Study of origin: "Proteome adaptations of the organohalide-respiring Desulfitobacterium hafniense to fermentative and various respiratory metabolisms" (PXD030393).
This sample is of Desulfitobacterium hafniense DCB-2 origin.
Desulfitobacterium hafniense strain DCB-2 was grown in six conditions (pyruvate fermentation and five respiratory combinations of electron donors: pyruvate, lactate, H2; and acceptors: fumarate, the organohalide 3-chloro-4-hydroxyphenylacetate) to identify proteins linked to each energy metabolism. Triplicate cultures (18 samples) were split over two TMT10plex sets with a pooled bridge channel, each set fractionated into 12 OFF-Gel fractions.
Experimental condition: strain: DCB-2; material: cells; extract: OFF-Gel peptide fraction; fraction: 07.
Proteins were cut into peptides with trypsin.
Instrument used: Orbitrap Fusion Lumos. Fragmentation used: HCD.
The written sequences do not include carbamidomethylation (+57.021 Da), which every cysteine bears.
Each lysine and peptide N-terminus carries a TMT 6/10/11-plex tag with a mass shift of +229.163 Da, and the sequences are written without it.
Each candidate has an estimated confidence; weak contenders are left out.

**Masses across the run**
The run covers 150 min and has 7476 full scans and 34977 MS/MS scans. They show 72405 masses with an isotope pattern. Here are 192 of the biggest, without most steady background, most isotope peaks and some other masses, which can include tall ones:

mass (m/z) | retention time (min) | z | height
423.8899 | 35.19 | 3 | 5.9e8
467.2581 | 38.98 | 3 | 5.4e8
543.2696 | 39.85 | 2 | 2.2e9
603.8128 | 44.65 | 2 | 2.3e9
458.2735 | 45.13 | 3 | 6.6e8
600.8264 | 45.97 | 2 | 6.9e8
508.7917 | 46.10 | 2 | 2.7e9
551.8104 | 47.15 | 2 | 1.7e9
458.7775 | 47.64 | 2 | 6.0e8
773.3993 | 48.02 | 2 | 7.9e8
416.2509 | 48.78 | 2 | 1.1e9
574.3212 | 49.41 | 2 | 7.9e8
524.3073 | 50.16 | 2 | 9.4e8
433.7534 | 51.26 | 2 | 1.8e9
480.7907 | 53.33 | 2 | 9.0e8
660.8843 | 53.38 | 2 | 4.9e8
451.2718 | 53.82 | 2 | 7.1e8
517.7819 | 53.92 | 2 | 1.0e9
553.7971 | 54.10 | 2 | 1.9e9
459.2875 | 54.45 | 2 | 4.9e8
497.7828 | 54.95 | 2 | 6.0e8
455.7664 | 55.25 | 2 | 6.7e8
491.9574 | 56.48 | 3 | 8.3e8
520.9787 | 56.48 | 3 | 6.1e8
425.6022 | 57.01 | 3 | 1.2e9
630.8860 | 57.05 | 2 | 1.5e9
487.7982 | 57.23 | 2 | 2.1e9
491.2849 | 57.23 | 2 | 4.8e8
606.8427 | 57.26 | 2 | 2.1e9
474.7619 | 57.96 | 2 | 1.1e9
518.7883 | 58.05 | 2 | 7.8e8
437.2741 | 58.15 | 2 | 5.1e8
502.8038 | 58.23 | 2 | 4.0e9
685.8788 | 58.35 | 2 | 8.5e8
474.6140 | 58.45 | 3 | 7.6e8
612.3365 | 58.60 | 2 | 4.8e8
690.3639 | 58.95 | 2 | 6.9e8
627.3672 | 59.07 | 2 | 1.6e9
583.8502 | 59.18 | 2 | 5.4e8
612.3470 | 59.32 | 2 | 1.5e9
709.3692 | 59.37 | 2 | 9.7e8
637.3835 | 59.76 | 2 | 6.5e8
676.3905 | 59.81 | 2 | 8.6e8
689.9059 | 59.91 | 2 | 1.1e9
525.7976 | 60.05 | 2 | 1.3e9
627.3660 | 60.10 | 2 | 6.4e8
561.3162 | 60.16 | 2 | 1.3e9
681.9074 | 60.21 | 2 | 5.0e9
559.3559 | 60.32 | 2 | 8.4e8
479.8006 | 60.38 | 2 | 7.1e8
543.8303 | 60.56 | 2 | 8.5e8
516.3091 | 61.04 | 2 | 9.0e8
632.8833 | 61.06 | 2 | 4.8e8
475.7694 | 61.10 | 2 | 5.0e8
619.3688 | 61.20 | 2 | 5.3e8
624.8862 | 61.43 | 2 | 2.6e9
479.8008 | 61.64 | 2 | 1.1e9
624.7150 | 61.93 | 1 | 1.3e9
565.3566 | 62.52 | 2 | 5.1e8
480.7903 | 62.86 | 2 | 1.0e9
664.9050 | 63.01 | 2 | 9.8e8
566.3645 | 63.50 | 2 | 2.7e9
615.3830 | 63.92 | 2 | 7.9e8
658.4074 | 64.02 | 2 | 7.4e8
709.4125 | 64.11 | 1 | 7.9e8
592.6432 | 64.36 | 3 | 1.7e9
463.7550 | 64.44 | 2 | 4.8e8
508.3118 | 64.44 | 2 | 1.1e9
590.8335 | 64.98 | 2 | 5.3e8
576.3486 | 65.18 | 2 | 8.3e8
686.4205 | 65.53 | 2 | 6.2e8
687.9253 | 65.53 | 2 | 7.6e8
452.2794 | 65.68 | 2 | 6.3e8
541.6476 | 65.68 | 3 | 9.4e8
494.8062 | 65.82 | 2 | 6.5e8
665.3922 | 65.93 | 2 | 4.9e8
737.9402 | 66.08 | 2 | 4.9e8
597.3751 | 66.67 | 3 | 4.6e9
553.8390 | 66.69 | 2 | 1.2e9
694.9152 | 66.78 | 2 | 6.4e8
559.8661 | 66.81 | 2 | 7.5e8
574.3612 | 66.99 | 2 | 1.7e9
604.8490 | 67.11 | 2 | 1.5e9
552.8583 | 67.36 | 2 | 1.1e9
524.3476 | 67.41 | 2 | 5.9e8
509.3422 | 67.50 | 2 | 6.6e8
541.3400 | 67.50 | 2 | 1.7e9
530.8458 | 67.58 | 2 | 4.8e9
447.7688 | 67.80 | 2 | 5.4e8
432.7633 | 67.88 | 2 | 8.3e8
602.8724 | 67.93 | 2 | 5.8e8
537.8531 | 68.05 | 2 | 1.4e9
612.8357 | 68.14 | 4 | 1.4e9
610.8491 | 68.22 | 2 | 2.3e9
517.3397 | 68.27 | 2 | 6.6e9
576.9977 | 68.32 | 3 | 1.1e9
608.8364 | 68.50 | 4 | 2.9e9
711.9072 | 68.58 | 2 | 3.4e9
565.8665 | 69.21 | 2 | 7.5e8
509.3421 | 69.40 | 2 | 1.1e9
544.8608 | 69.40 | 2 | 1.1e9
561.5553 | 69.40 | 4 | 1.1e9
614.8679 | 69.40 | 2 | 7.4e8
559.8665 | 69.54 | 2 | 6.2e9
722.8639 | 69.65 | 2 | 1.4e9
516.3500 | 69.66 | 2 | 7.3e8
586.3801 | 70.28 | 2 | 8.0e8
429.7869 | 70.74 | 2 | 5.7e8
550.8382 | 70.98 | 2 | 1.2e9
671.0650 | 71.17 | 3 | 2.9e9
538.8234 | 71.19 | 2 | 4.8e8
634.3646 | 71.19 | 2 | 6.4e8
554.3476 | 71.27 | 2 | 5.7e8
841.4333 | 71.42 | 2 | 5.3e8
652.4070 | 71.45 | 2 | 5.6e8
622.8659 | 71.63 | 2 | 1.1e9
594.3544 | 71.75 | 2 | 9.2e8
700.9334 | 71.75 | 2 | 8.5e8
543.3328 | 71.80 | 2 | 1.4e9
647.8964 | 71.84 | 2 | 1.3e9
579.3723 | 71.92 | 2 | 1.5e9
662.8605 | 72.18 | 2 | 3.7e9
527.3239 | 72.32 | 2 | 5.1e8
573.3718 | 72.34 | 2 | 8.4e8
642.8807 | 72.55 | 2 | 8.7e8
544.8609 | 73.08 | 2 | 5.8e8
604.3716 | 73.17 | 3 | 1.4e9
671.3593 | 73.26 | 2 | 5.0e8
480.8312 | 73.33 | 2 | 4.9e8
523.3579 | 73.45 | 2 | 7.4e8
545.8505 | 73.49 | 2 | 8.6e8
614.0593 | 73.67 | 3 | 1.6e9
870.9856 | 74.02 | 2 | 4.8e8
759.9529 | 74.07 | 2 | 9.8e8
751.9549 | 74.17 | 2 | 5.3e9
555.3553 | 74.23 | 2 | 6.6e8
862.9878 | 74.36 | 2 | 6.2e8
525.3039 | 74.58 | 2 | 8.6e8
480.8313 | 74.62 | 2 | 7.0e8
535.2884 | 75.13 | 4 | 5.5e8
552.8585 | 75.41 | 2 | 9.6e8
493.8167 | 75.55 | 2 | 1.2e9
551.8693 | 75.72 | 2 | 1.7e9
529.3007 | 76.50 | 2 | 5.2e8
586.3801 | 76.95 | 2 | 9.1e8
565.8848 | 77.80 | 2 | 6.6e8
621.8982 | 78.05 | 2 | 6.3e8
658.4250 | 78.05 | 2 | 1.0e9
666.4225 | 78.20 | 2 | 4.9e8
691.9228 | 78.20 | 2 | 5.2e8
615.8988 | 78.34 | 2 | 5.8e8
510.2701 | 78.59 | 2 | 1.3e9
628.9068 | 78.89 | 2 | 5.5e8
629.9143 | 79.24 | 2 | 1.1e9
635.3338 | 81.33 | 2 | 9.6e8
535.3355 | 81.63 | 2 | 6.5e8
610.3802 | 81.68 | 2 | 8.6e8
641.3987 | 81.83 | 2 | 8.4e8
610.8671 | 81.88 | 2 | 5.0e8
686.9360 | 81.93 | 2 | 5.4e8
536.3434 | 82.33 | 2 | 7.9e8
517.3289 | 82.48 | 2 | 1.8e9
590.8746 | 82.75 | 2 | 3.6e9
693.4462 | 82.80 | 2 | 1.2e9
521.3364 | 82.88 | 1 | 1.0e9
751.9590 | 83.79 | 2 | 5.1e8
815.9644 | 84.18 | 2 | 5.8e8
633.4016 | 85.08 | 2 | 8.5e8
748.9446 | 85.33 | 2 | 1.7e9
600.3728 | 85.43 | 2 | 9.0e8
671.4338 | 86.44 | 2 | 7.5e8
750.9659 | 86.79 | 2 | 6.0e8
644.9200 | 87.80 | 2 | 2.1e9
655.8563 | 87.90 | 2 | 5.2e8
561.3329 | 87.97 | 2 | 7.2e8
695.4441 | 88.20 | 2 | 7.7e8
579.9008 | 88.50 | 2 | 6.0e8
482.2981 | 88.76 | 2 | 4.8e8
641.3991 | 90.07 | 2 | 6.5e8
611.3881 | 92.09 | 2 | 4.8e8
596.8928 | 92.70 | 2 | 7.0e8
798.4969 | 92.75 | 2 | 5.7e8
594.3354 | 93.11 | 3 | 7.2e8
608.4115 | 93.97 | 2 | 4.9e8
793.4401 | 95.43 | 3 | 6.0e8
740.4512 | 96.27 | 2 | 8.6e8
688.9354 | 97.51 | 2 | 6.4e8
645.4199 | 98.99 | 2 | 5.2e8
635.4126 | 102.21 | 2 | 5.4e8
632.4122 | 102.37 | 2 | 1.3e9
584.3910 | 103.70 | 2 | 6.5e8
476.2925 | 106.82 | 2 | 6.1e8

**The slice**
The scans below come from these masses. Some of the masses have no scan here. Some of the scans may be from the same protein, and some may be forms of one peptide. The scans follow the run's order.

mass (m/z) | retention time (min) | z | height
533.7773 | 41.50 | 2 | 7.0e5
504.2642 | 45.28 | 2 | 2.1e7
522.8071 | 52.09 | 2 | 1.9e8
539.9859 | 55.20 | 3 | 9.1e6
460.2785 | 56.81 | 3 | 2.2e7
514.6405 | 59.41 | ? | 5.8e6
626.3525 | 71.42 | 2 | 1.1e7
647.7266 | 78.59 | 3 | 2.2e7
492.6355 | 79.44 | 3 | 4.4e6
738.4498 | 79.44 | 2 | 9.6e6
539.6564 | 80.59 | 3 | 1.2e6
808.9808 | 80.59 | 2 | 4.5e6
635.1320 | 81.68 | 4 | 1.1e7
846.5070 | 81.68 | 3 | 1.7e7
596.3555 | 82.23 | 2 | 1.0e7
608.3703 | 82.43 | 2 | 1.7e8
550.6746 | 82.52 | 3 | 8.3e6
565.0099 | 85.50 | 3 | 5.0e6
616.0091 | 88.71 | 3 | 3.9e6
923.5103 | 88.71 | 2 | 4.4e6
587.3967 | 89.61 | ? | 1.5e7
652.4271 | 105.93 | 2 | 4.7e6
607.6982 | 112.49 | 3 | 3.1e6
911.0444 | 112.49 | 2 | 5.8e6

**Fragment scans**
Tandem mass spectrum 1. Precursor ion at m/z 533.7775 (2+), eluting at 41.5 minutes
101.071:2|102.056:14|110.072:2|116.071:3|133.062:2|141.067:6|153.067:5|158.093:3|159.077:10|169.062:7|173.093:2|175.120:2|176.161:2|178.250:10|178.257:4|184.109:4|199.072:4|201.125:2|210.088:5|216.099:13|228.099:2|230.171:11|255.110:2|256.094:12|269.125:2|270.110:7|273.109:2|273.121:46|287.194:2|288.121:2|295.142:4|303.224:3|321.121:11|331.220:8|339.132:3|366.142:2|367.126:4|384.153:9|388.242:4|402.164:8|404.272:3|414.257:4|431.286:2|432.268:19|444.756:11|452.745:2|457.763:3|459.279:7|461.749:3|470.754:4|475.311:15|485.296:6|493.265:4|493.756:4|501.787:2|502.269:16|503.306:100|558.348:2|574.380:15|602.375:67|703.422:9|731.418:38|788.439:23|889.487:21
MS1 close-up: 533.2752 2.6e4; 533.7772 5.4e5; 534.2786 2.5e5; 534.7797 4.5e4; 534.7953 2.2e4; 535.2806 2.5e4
Call: unknown

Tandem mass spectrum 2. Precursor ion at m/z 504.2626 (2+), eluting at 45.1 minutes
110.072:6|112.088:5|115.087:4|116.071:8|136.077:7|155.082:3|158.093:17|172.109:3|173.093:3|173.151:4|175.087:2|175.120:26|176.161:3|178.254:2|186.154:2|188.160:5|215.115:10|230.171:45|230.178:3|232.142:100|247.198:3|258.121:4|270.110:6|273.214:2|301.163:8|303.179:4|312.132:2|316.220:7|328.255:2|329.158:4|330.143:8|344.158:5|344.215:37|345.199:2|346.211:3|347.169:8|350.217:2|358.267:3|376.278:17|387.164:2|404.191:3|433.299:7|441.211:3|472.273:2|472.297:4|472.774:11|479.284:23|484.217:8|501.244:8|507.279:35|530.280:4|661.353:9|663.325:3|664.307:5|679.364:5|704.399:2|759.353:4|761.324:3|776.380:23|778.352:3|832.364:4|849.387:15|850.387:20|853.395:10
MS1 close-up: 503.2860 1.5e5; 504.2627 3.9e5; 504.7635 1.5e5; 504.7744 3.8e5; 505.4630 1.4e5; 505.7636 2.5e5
Call: NYPGN[Deamidated]GR
Confidence in the match: firm, 99%
Assigned peaks:
112.088 → R-NH3 immonium
136.077 → Y immonium
155.082 → internal-PG
158.093 → y1-NH3+
175.120 → y1+
215.115 → y2-NH3+
230.171 → whole tag
232.142 → y2+
270.110 → internal-PGN[Deamidated]
316.220 → a1+
329.158 → y3-H2O+
330.143 → y3-NH3+
344.215 → b1+
347.169 → y3+
387.164 → y4-NH3+
404.191 → y4+
479.284 → a2+
484.217 → y5-NH3+
501.244 → y5+
507.279 → b2+
661.353 → b4+
664.307 → y6+
759.353 → b5-NH3+
776.380 → b5+

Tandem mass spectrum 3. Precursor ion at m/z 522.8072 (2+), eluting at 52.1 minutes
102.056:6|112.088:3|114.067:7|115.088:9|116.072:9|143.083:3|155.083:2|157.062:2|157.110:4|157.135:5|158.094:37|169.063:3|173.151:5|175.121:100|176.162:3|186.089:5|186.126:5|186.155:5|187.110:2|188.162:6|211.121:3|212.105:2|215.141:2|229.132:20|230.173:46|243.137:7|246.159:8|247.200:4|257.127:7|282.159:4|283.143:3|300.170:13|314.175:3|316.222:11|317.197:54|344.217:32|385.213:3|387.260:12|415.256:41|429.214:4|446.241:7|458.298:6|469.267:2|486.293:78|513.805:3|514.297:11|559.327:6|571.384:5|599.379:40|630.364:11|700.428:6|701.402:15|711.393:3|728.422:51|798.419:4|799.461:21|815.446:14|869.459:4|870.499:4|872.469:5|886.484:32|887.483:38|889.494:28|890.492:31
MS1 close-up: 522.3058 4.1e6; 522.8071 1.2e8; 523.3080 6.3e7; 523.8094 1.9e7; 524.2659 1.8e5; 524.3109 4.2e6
Call: NAAIEAAR
Confidence in the match: firm, 99%
Assigned peaks:
102.056 → E immonium
112.088 → R-NH3 immonium
115.088 → internal-AA-CO
143.083 → internal-AA
157.110 → y1-H2O+
158.094 → y1-NH3+
175.121 → y1+
215.141 → internal-IE-CO
229.132 → y2-NH3+
230.173 → whole tag
243.137 → internal-IE
246.159 → y2+
300.170 → y3-NH3+
314.175 → internal-AIE
316.222 → a1+
317.197 → y3+
344.217 → b1+
385.213 → internal-AAIE
387.260 → a2+
415.256 → b2+
429.214 → y4-NH3+
446.241 → y4+
458.298 → a3+
469.267 → b3-NH3+
486.293 → b3+
513.805 → prec-H2O++
514.297 → prec-NH3++
559.327 → y5+
571.384 → a4+
599.379 → b4+
630.364 → y6+
700.428 → a5+
701.402 → y7+
711.393 → b5-NH3+
728.422 → b5+
799.461 → b6+
870.499 → b7+

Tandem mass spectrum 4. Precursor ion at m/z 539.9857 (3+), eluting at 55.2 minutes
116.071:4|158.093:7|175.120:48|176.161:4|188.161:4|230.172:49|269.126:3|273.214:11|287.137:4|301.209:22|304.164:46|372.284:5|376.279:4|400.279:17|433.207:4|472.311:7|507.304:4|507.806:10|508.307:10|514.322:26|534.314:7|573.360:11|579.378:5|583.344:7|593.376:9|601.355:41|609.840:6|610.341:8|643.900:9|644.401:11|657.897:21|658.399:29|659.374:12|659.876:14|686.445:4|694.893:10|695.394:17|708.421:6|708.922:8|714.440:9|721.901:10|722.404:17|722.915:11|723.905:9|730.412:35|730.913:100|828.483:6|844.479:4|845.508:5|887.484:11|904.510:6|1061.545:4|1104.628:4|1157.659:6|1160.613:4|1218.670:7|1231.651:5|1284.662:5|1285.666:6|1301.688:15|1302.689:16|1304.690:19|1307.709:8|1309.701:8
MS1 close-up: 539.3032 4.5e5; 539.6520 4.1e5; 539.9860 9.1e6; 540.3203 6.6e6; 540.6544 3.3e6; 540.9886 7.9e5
Call: AVNSINKEER
Confidence in the match: firm, 99%
Assigned peaks:
158.093 → y1-NH3+
175.120 → y1+
230.172 → whole tag
273.214 → a1+
287.137 → y2-NH3+
301.209 → b1+
304.164 → y2+
372.284 → a2+
400.279 → b2+
433.207 → y3+
472.311 → internal-NK
514.322 → b3+
534.314 → prec-NH3+++
573.360 → a4+
583.344 → b4-H2O+
593.376 → b7++
601.355 → b4+
609.840 → y8++
610.341 → y8++ iso1
657.897 → b8++
658.399 → b8++ iso1
659.374 → y9++
659.876 → y9++ iso1
686.445 → a5+
714.440 → b5+
828.483 → b6+
887.484 → y5-NH3+
904.510 → y5+
1104.628 → y7+
1218.670 → y8+

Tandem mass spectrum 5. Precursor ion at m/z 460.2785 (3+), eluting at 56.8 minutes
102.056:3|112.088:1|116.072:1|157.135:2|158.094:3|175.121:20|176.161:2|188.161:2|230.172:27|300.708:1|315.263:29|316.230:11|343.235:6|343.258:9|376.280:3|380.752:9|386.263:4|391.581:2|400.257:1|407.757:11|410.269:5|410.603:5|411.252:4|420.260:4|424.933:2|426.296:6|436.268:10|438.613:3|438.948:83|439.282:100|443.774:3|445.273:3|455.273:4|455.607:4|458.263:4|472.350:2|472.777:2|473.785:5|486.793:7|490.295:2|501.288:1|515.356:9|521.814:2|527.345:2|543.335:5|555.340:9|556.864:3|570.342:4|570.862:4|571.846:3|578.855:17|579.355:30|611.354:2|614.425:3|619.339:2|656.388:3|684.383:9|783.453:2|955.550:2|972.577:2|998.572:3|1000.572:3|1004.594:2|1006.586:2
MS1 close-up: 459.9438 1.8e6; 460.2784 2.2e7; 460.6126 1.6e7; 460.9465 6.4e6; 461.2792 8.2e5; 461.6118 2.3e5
Call: IM[Oxidation]EEVKR
Confidence in the match: firm, 99%
Assigned peaks:
102.056 → E immonium
112.088 → R-NH3 immonium
158.094 → y1-NH3+
175.121 → y1+
230.172 → whole tag
315.263 → a1+
316.230 → y3++
343.258 → b1+
380.752 → y4++
426.296 → b2-CH4SO+
436.268 → y5-H2O++
438.948 → prec-CH4SO+++
439.282 → prec-CH4SO+++ iso1
445.273 → y5++
490.295 → b2+
515.356 → y2-NH3+
555.340 → b3-CH4SO+
614.425 → y3-NH3+
619.339 → b3+
684.383 → b4-CH4SO+
783.453 → b5-CH4SO+
972.577 → y6-CH4SO+

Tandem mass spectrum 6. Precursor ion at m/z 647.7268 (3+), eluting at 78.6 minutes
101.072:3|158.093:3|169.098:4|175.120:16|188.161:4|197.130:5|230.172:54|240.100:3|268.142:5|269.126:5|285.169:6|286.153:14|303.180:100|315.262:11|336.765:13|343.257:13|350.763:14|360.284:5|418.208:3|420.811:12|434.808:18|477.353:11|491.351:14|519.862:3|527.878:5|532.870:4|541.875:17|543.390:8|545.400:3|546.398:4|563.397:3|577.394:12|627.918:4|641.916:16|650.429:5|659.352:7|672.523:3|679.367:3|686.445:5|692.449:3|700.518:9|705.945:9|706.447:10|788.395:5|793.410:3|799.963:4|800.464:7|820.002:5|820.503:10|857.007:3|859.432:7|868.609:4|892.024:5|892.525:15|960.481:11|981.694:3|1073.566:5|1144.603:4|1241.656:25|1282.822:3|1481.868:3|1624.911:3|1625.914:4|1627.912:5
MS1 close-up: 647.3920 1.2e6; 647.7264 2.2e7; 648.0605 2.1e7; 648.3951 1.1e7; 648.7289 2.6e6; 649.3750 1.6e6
Call: LKPALTAEQLDQR
Confidence in the match: firm, 99%
Assigned peaks:
101.072 → Q immonium
158.093 → y1-NH3+
169.098 → internal-PA
175.120 → y1+
230.172 → whole tag
285.169 → y2-H2O+
286.153 → y2-NH3+
303.180 → y2+
315.262 → a1+
343.257 → b1+
350.763 → b2++
418.208 → y3+
434.808 → b4++
491.351 → b5++
532.870 → b6-H2O++
541.875 → b6++
577.394 → b7++
641.916 → b8++
659.352 → y5+
672.523 → a2+
700.518 → b2+
705.945 → b9++
706.447 → b9++ iso1
788.395 → y6+
799.963 → y12++
800.464 → y12++ iso1
820.002 → b11++
820.503 → b11++ iso1
859.432 → y7+
868.609 → b4+
960.481 → y8+
981.694 → b5+
1073.566 → y9+
1144.603 → y10+
1241.656 → y11+
1282.822 → b8+

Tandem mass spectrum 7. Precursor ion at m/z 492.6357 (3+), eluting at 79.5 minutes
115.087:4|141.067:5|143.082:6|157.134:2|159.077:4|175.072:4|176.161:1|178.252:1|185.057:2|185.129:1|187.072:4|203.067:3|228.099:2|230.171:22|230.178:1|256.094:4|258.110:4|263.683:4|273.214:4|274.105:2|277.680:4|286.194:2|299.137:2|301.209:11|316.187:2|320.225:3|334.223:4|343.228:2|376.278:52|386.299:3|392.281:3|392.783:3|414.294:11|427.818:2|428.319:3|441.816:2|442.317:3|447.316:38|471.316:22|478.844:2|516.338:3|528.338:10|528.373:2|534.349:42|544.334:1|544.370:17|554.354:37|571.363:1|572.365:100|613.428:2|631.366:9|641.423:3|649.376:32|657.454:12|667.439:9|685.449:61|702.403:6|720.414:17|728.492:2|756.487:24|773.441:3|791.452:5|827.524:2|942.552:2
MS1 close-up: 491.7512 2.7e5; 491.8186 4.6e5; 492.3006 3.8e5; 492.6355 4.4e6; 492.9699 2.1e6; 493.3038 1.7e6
Call: ALGTLAADSAK
Confidence in the match: firm, 99%
Assigned peaks:
115.087 → internal-AA-CO
141.067 → internal-GT-H2O
143.082 → internal-AA
157.134 → internal-LA-CO
159.077 → internal-GT
175.072 → internal-DS-CO
185.057 → internal-DS-H2O
185.129 → internal-LA
187.072 → internal-AD
203.067 → internal-DS
230.171 → whole tag
256.094 → internal-ADS-H2O
258.110 → internal-AAD
273.214 → a1+
274.105 → internal-ADS
301.209 → b1+
316.187 → y4-H2O++
376.278 → y1+
386.299 → a2+
414.294 → b2+
447.316 → y2+
471.316 → b3+
516.338 → y3-H2O+
534.349 → y3+
544.370 → a4+
554.354 → b4-H2O+
572.365 → b4+
631.366 → y4-H2O+
649.376 → y4+
657.454 → a5+
667.439 → b5-H2O+
685.449 → b5+
702.403 → y5-H2O+
720.414 → y5+
728.492 → a6+
756.487 → b6+
773.441 → y6-H2O+
791.452 → y6+
827.524 → b7+
942.552 → b8+

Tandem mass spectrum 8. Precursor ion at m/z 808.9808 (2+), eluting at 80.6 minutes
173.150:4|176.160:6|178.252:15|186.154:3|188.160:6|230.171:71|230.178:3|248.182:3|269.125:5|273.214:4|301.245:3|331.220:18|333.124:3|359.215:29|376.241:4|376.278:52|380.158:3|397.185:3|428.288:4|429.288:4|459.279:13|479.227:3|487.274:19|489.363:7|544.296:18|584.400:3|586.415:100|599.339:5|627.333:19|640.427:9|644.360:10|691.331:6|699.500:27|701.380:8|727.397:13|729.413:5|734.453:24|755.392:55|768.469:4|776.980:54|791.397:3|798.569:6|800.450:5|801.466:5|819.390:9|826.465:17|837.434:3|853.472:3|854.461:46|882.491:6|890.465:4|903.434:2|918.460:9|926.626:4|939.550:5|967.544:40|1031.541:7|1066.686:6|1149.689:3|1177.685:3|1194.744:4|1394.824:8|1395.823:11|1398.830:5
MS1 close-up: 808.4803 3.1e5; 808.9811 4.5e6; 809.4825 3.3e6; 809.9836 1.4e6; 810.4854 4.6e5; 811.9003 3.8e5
Call: EQGM[Oxidation]QVLPIK
Confidence in the match: firm, 99%
Assigned peaks:
230.171 → whole tag
331.220 → a1+
333.124 → internal-QGM[Oxidation]
359.215 → b1+
376.278 → y1+
459.279 → a2+
487.274 → b2+
489.363 → y2+
544.296 → b3+
586.415 → y3+
627.333 → b4-CH4SO+
691.331 → b4+
699.500 → y4+
755.392 → b5-CH4SO+
776.980 → prec-CH4SO++
791.397 → a5+
798.569 → y5+
819.390 → b5+
854.461 → b6-CH4SO+
890.465 → a6+
918.460 → b6+
926.626 → y6+
967.544 → b7-CH4SO+
1031.541 → b7+
1066.686 → y8-CH4SO+
1177.685 → b9-CH4SO+
1194.744 → y9-CH4SO+

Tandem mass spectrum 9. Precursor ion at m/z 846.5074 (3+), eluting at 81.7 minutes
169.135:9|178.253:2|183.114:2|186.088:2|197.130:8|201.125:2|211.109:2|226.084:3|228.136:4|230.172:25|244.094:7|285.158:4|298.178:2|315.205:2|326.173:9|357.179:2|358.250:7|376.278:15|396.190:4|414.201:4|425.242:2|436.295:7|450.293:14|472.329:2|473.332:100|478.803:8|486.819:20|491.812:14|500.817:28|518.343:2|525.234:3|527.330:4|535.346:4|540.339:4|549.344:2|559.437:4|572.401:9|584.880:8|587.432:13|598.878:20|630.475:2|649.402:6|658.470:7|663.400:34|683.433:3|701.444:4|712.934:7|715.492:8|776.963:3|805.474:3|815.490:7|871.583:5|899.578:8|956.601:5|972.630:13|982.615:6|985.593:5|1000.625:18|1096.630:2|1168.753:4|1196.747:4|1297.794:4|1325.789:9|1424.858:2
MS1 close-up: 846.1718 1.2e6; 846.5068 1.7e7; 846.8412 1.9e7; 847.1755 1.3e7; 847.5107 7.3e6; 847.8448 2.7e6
Call: KAGPSTPVEVQGLNEVPK
Confidence in the match: firm, 99%
Assigned peaks:
169.135 → internal-PV-CO
186.088 → internal-QG
197.130 → internal-PV
226.084 → internal-NE-H2O
228.136 → internal-VQ
230.172 → whole tag
244.094 → internal-NE
285.158 → internal-VQG
298.178 → internal-TPV
326.173 → internal-PVE
357.179 → internal-EVQ
358.250 → b3++
376.278 → y1+
414.201 → internal-EVQG
425.242 → internal-PVEV
450.293 → b5++
473.332 → y2+
491.812 → b6-H2O++
500.817 → b6++
540.339 → b7-H2O++
549.344 → b7++
559.437 → a1+
572.401 → y3+
587.432 → b1+
598.878 → b8++
630.475 → a2+
658.470 → b2+
663.400 → b9++
683.433 → y4-H2O+
701.444 → y4+
712.934 → b10++
715.492 → b3+
776.963 → b11++
805.474 → b12++
815.490 → y5+
871.583 → a5+
899.578 → b5+
972.630 → a6+
982.615 → b6-H2O+
985.593 → y7+
1000.625 → b6+
1096.630 → y8-NH3+
1168.753 → a8+
1196.747 → b8+
1297.794 → a9+
1325.789 → b9+
1424.858 → b10+

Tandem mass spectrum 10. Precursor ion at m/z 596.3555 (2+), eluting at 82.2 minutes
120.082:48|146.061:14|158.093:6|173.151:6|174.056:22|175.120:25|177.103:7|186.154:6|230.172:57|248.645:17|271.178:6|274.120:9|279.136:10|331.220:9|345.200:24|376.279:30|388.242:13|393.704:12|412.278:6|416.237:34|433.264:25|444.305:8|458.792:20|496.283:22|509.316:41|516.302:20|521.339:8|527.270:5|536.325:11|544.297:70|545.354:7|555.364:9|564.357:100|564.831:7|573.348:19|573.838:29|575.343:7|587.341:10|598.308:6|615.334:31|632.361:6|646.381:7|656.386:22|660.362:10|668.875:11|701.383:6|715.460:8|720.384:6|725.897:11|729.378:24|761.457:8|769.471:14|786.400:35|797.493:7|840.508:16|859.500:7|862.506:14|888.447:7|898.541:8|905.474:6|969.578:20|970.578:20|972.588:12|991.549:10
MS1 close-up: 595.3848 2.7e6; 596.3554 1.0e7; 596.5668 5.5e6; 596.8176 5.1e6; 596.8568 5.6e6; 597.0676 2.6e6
Call: TLEM[Oxidation]IALR
Confidence in the match: tentative, 45%
Alternatives: TLEM[Oxidation]LALR (tentative, 45%)
I/L variants: identical fragment masses.
Assigned peaks (first sequence):
158.093 → y1-NH3+
175.120 → y1+
230.172 → whole tag
271.178 → y2-NH3+
331.220 → b1+
444.305 → b2+
545.354 → a3+
555.364 → y5-CH4SO+
564.357 → prec-CH4SO++
573.348 → b3+
656.386 → b4-CH4SO+
720.384 → b4+
769.471 → b5-CH4SO+
797.493 → y7-CH4SO+
840.508 → b6-CH4SO+

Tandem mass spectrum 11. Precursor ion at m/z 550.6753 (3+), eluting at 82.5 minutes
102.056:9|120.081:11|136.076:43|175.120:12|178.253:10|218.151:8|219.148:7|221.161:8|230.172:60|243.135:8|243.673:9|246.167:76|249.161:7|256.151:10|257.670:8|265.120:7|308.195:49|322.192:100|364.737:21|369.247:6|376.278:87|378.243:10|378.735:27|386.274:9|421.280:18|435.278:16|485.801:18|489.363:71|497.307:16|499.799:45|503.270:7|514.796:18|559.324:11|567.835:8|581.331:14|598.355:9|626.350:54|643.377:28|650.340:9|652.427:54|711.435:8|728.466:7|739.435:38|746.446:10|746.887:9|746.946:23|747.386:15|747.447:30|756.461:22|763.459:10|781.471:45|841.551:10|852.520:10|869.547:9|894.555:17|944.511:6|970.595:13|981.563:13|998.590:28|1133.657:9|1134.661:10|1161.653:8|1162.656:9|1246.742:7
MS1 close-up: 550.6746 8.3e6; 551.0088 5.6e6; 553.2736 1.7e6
Call: RQEIIEYLK
Confidence in the match: firm, 99%
Assigned peaks:
102.056 → E immonium
136.076 → Y immonium
230.172 → whole tag
243.135 → internal-EI
257.670 → b2++
322.192 → b3++
376.278 → y1+
378.735 → b4++
386.274 → b1+
435.278 → b5++
489.363 → y2+
497.307 → b2-NH3+
499.799 → b6++
581.331 → b7++
626.350 → b3-NH3+
643.377 → b3+
652.427 → y3+
728.466 → a4+
739.435 → b4-NH3+
756.461 → b4+
763.459 → y4-H2O+
781.471 → y4+
841.551 → a5+
852.520 → b5-NH3+
869.547 → b5+
894.555 → y5+
970.595 → a6+
981.563 → b6-NH3+
998.590 → b6+
1133.657 → a7+
1134.661 → a7+ iso1
1161.653 → b7+
1162.656 → b7+ iso1
1246.742 → y8-H2O+

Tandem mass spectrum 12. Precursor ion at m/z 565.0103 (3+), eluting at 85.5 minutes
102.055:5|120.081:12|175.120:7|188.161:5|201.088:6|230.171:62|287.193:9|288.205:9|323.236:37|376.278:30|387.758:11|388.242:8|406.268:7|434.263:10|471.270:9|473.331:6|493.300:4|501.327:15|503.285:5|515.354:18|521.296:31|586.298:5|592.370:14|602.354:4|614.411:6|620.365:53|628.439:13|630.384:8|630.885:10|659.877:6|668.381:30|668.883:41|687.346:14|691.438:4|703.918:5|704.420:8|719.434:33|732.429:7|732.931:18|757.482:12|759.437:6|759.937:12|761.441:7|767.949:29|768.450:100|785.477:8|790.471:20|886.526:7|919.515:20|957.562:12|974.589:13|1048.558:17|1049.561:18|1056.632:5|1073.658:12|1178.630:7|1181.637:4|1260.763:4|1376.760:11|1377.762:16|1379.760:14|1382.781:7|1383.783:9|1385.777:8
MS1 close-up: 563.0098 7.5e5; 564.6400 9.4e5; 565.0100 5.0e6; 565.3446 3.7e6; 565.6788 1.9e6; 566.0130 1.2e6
Call: GFSVVAEEIRK
Confidence in the match: firm, 99%
Assigned peaks:
102.055 → E immonium
120.081 → F immonium
201.088 → internal-AE
230.171 → whole tag
287.193 → b1+
323.236 → y3++
376.278 → y1+
387.758 → y4++
406.268 → a2+
434.263 → b2+
493.300 → a3+
503.285 → b3-H2O+
515.354 → y2-NH3+
521.296 → b3+
592.370 → a4+
602.354 → b4-H2O+
620.365 → b4+
628.439 → y3-NH3+
630.384 → y9++
630.885 → y9++ iso1
691.438 → a5+
703.918 → y10++
719.434 → b5+
757.482 → y4-NH3+
790.471 → b6+
886.526 → y5-NH3+
919.515 → b7+
957.562 → y6-NH3+
974.589 → y6+
1048.558 → b8+
1049.561 → b8+ iso1
1056.632 → y7-NH3+
1073.658 → y7+

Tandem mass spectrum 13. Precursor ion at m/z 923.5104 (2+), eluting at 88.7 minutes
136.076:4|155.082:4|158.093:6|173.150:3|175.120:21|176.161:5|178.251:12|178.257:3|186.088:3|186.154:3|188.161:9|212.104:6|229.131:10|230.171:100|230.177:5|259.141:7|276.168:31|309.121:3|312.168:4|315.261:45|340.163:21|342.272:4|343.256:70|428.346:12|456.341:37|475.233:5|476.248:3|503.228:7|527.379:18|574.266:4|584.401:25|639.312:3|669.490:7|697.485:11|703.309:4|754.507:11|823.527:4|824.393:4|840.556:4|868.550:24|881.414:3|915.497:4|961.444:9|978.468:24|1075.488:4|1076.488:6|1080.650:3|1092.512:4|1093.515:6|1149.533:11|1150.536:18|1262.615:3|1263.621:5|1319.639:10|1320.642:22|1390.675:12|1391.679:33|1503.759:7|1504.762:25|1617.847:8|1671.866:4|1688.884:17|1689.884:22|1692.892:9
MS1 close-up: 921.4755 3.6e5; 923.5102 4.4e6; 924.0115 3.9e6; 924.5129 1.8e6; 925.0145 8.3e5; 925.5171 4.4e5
Call: LIAGLGNPGGQYAETR
Confidence in the match: firm, 99%
Assigned peaks:
136.076 → Y immonium
155.082 → internal-PG
158.093 → y1-NH3+
175.120 → y1+
186.088 → internal-GQ
212.104 → internal-NP
230.171 → whole tag
259.141 → y2-NH3+
276.168 → y2+
315.261 → a1+
340.163 → internal-PGGQ
343.256 → b1+
428.346 → a2+
456.341 → b2+
476.248 → y4+
503.228 → internal-PGGQY
527.379 → b3+
574.266 → internal-PGGQYA
584.401 → b4+
639.312 → y5+
669.490 → a5+
697.485 → b5+
754.507 → b6+
824.393 → y7+
840.556 → a7+
868.550 → b7+
881.414 → y8+
961.444 → y9-NH3+
978.468 → y9+
1075.488 → y10-NH3+
1092.512 → y10+
1149.533 → y11+
1262.615 → y12+
1263.621 → y12+ iso1
1319.639 → y13+
1390.675 → y14+
1503.759 → y15+

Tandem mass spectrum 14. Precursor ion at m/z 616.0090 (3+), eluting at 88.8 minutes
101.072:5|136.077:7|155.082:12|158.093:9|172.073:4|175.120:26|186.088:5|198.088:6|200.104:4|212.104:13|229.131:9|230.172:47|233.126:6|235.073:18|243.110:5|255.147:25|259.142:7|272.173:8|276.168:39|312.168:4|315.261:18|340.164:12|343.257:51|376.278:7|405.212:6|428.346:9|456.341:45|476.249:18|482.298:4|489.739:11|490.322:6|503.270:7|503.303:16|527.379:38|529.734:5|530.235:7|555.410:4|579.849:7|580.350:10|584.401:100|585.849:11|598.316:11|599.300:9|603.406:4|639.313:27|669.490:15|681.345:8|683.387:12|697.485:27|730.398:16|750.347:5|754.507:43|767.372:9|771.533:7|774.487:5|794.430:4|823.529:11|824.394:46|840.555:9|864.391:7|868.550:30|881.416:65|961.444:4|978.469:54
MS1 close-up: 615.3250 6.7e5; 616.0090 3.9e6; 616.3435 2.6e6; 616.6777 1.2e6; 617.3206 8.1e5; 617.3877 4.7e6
Same neutral mass as scan 13, at another charge and at about the same time. The peaks in common include that scan's b7+, y1+, y2+, y4+, y5+, y7+, y8+ and y9+.
Call: LIAGLGNPGGQYAETR
Confidence in the match: firm, 99%
Assigned peaks:
101.072 → Q immonium
136.077 → Y immonium
155.082 → internal-PG
158.093 → y1-NH3+
172.073 → internal-GN
175.120 → y1+
186.088 → internal-GQ
212.104 → internal-NP
230.172 → whole tag
243.110 → internal-GGQ
259.142 → y2-NH3+
276.168 → y2+
315.261 → a1+
340.164 → internal-PGGQ
343.257 → b1+
405.212 → y3+
428.346 → a2+
456.341 → b2+
476.249 → y4+
489.739 → y9++
527.379 → b3+
584.401 → b4+
639.313 → y5+
669.490 → a5+
697.485 → b5+
750.347 → y6-NH3+
754.507 → b6+
767.372 → y6+
824.394 → y7+
840.555 → a7+
864.391 → y8-NH3+
868.550 → b7+
881.416 → y8+
961.444 → y9-NH3+
978.469 → y9+

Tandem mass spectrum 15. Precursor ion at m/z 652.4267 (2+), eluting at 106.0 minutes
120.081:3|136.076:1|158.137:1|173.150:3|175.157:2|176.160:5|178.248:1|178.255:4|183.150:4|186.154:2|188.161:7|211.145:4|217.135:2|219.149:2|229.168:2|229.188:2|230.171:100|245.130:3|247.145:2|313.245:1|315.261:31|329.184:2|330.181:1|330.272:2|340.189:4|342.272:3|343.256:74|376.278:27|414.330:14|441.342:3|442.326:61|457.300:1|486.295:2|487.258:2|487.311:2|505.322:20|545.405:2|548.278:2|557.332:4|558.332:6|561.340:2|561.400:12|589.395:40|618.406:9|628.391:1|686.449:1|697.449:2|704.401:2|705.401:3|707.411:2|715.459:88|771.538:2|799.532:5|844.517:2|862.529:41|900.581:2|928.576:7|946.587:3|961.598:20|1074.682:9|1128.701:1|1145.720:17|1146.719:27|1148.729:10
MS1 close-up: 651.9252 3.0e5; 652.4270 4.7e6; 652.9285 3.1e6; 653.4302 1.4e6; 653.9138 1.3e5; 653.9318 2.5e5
Call: LVFPLEK
Confidence in the match: firm, 99%
Assigned peaks:
120.081 → F immonium
183.150 → internal-PL-CO
211.145 → internal-PL
217.135 → internal-FP-CO
219.149 → internal-VF-CO
230.171 → whole tag
245.130 → internal-FP
247.145 → internal-VF
315.261 → a1+
340.189 → internal-PLE
343.256 → b1+
376.278 → y1+
414.330 → a2+
442.326 → b2+
487.258 → internal-FPLE
487.311 → y2-H2O+
505.322 → y2+
561.400 → a3+
589.395 → b3+
618.406 → y3+
686.449 → b4+
697.449 → y4-H2O+
715.459 → y4+
771.538 → a5+
799.532 → b5+
844.517 → y5-H2O+
862.529 → y5+
900.581 → a6+
928.576 → b6+
961.598 → y6+

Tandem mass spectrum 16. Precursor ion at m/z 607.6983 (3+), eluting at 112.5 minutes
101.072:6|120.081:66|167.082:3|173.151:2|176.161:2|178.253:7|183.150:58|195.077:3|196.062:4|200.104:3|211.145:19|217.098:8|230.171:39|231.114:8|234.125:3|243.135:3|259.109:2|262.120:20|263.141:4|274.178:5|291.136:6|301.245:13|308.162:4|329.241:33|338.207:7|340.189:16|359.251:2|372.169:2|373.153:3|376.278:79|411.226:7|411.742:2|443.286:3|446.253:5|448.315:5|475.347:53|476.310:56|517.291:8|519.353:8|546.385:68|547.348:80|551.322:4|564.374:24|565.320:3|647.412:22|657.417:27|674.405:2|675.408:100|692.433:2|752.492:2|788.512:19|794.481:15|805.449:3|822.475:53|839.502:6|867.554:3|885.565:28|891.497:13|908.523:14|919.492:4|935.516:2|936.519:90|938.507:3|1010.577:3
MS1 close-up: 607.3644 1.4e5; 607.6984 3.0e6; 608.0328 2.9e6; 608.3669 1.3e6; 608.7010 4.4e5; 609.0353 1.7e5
Call: VFAQFNPIEAVK
Confidence in the match: firm, 99%
Assigned peaks:
101.072 → Q immonium
120.081 → F immonium
183.150 → internal-PI-CO
200.104 → internal-AQ
211.145 → internal-PI
230.171 → whole tag
234.125 → internal-FN-CO
243.135 → internal-IE
262.120 → internal-FN
301.245 → a1+
329.241 → b1+
340.189 → internal-PIE
359.251 → y1-NH3+
376.278 → y1+
411.226 → internal-PIEA
443.286 → y6++
448.315 → a2+
475.347 → y2+
476.310 → b2+
519.353 → a3+
546.385 → y3+
547.348 → b3+
647.412 → a4+
657.417 → y4-H2O+
675.408 → b4+
788.512 → y5+
794.481 → a5+
805.449 → b5-NH3+
822.475 → b5+
867.554 → y6-H2O+
885.565 → y6+
908.523 → a6+
919.492 → b6-NH3+
936.519 → b6+

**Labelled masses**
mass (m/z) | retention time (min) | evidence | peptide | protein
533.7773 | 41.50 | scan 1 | not assigned | -
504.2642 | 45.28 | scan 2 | NYPGN[Deamidated]GR | HI0933 family protein (B8FPI5)
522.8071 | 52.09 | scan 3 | NAAIEAAR | Methyl-accepting chemotaxis sensory transducer (B8FWP6)
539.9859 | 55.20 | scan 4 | AVNSINKEER | HI0933 family protein (B8FPI5)
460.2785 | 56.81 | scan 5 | IM[Oxidation]EEVKR | infB
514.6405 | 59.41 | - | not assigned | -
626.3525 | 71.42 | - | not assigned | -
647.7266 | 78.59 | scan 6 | LKPALTAEQLDQR | HI0933 family protein (B8FPI5)
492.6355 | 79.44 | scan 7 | ALGTLAADSAK | Methyl-accepting chemotaxis sensory transducer (B8FWP6)
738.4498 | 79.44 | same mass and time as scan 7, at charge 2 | ALGTLAADSAK | Methyl-accepting chemotaxis sensory transducer (B8FWP6)
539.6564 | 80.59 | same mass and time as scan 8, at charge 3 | EQGM[Oxidation]QVLPIK | hisG
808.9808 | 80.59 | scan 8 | EQGM[Oxidation]QVLPIK | hisG
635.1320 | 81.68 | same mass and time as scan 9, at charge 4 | KAGPSTPVEVQGLNEVPK | infB
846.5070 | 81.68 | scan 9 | KAGPSTPVEVQGLNEVPK | infB
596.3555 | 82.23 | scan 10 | TLEM[Oxidation]IALR (I or L uncertain) | Methyl-accepting chemotaxis sensory transducer (B8FWP6)
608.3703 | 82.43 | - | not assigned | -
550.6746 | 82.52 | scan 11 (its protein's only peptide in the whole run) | RQEIIEYLK | Methyltransferase FkbM family (B8FTU5) (rests on one peptide)
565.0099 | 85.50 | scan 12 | GFSVVAEEIRK | Methyl-accepting chemotaxis sensory transducer (B8FWP6)
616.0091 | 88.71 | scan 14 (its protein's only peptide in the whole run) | LIAGLGNPGGQYAETR | pth (rests on one peptide)
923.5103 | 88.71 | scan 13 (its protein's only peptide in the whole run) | LIAGLGNPGGQYAETR | pth (rests on one peptide)
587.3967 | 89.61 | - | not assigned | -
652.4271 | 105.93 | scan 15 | LVFPLEK | hisG
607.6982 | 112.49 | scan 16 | VFAQFNPIEAVK | Methyl-accepting chemotaxis sensory transducer (B8FWP6)
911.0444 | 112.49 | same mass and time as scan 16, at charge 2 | VFAQFNPIEAVK | Methyl-accepting chemotaxis sensory transducer (B8FWP6)

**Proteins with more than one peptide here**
- Scans 2, 4 and 6: 3 peptides of HI0933 family protein (Dhaf_3399, B8FPI5). These scans cover residues 64-70, 270-282 and 322-331 of its 419 residues.
- Scans 3, 7, 10, 12 and 16: 5 peptides of Methyl-accepting chemotaxis sensory transducer (Dhaf_4543, B8FWP6). These scans cover residues 43-53, 65-72, 206-217, 499-506 and 513-523 of its 663 residues.
- Scans 5 and 9: 2 peptides of Translation initiation factor IF-2 (infB, Q24UI6). These scans cover residues 701-718 and 963-969 of its 971 residues.
- Scans 8 and 15: 2 peptides of ATP phosphoribosyltransferase (hisG, B8FP18). These scans cover residues 40-46 and 140-149 of its 223 residues.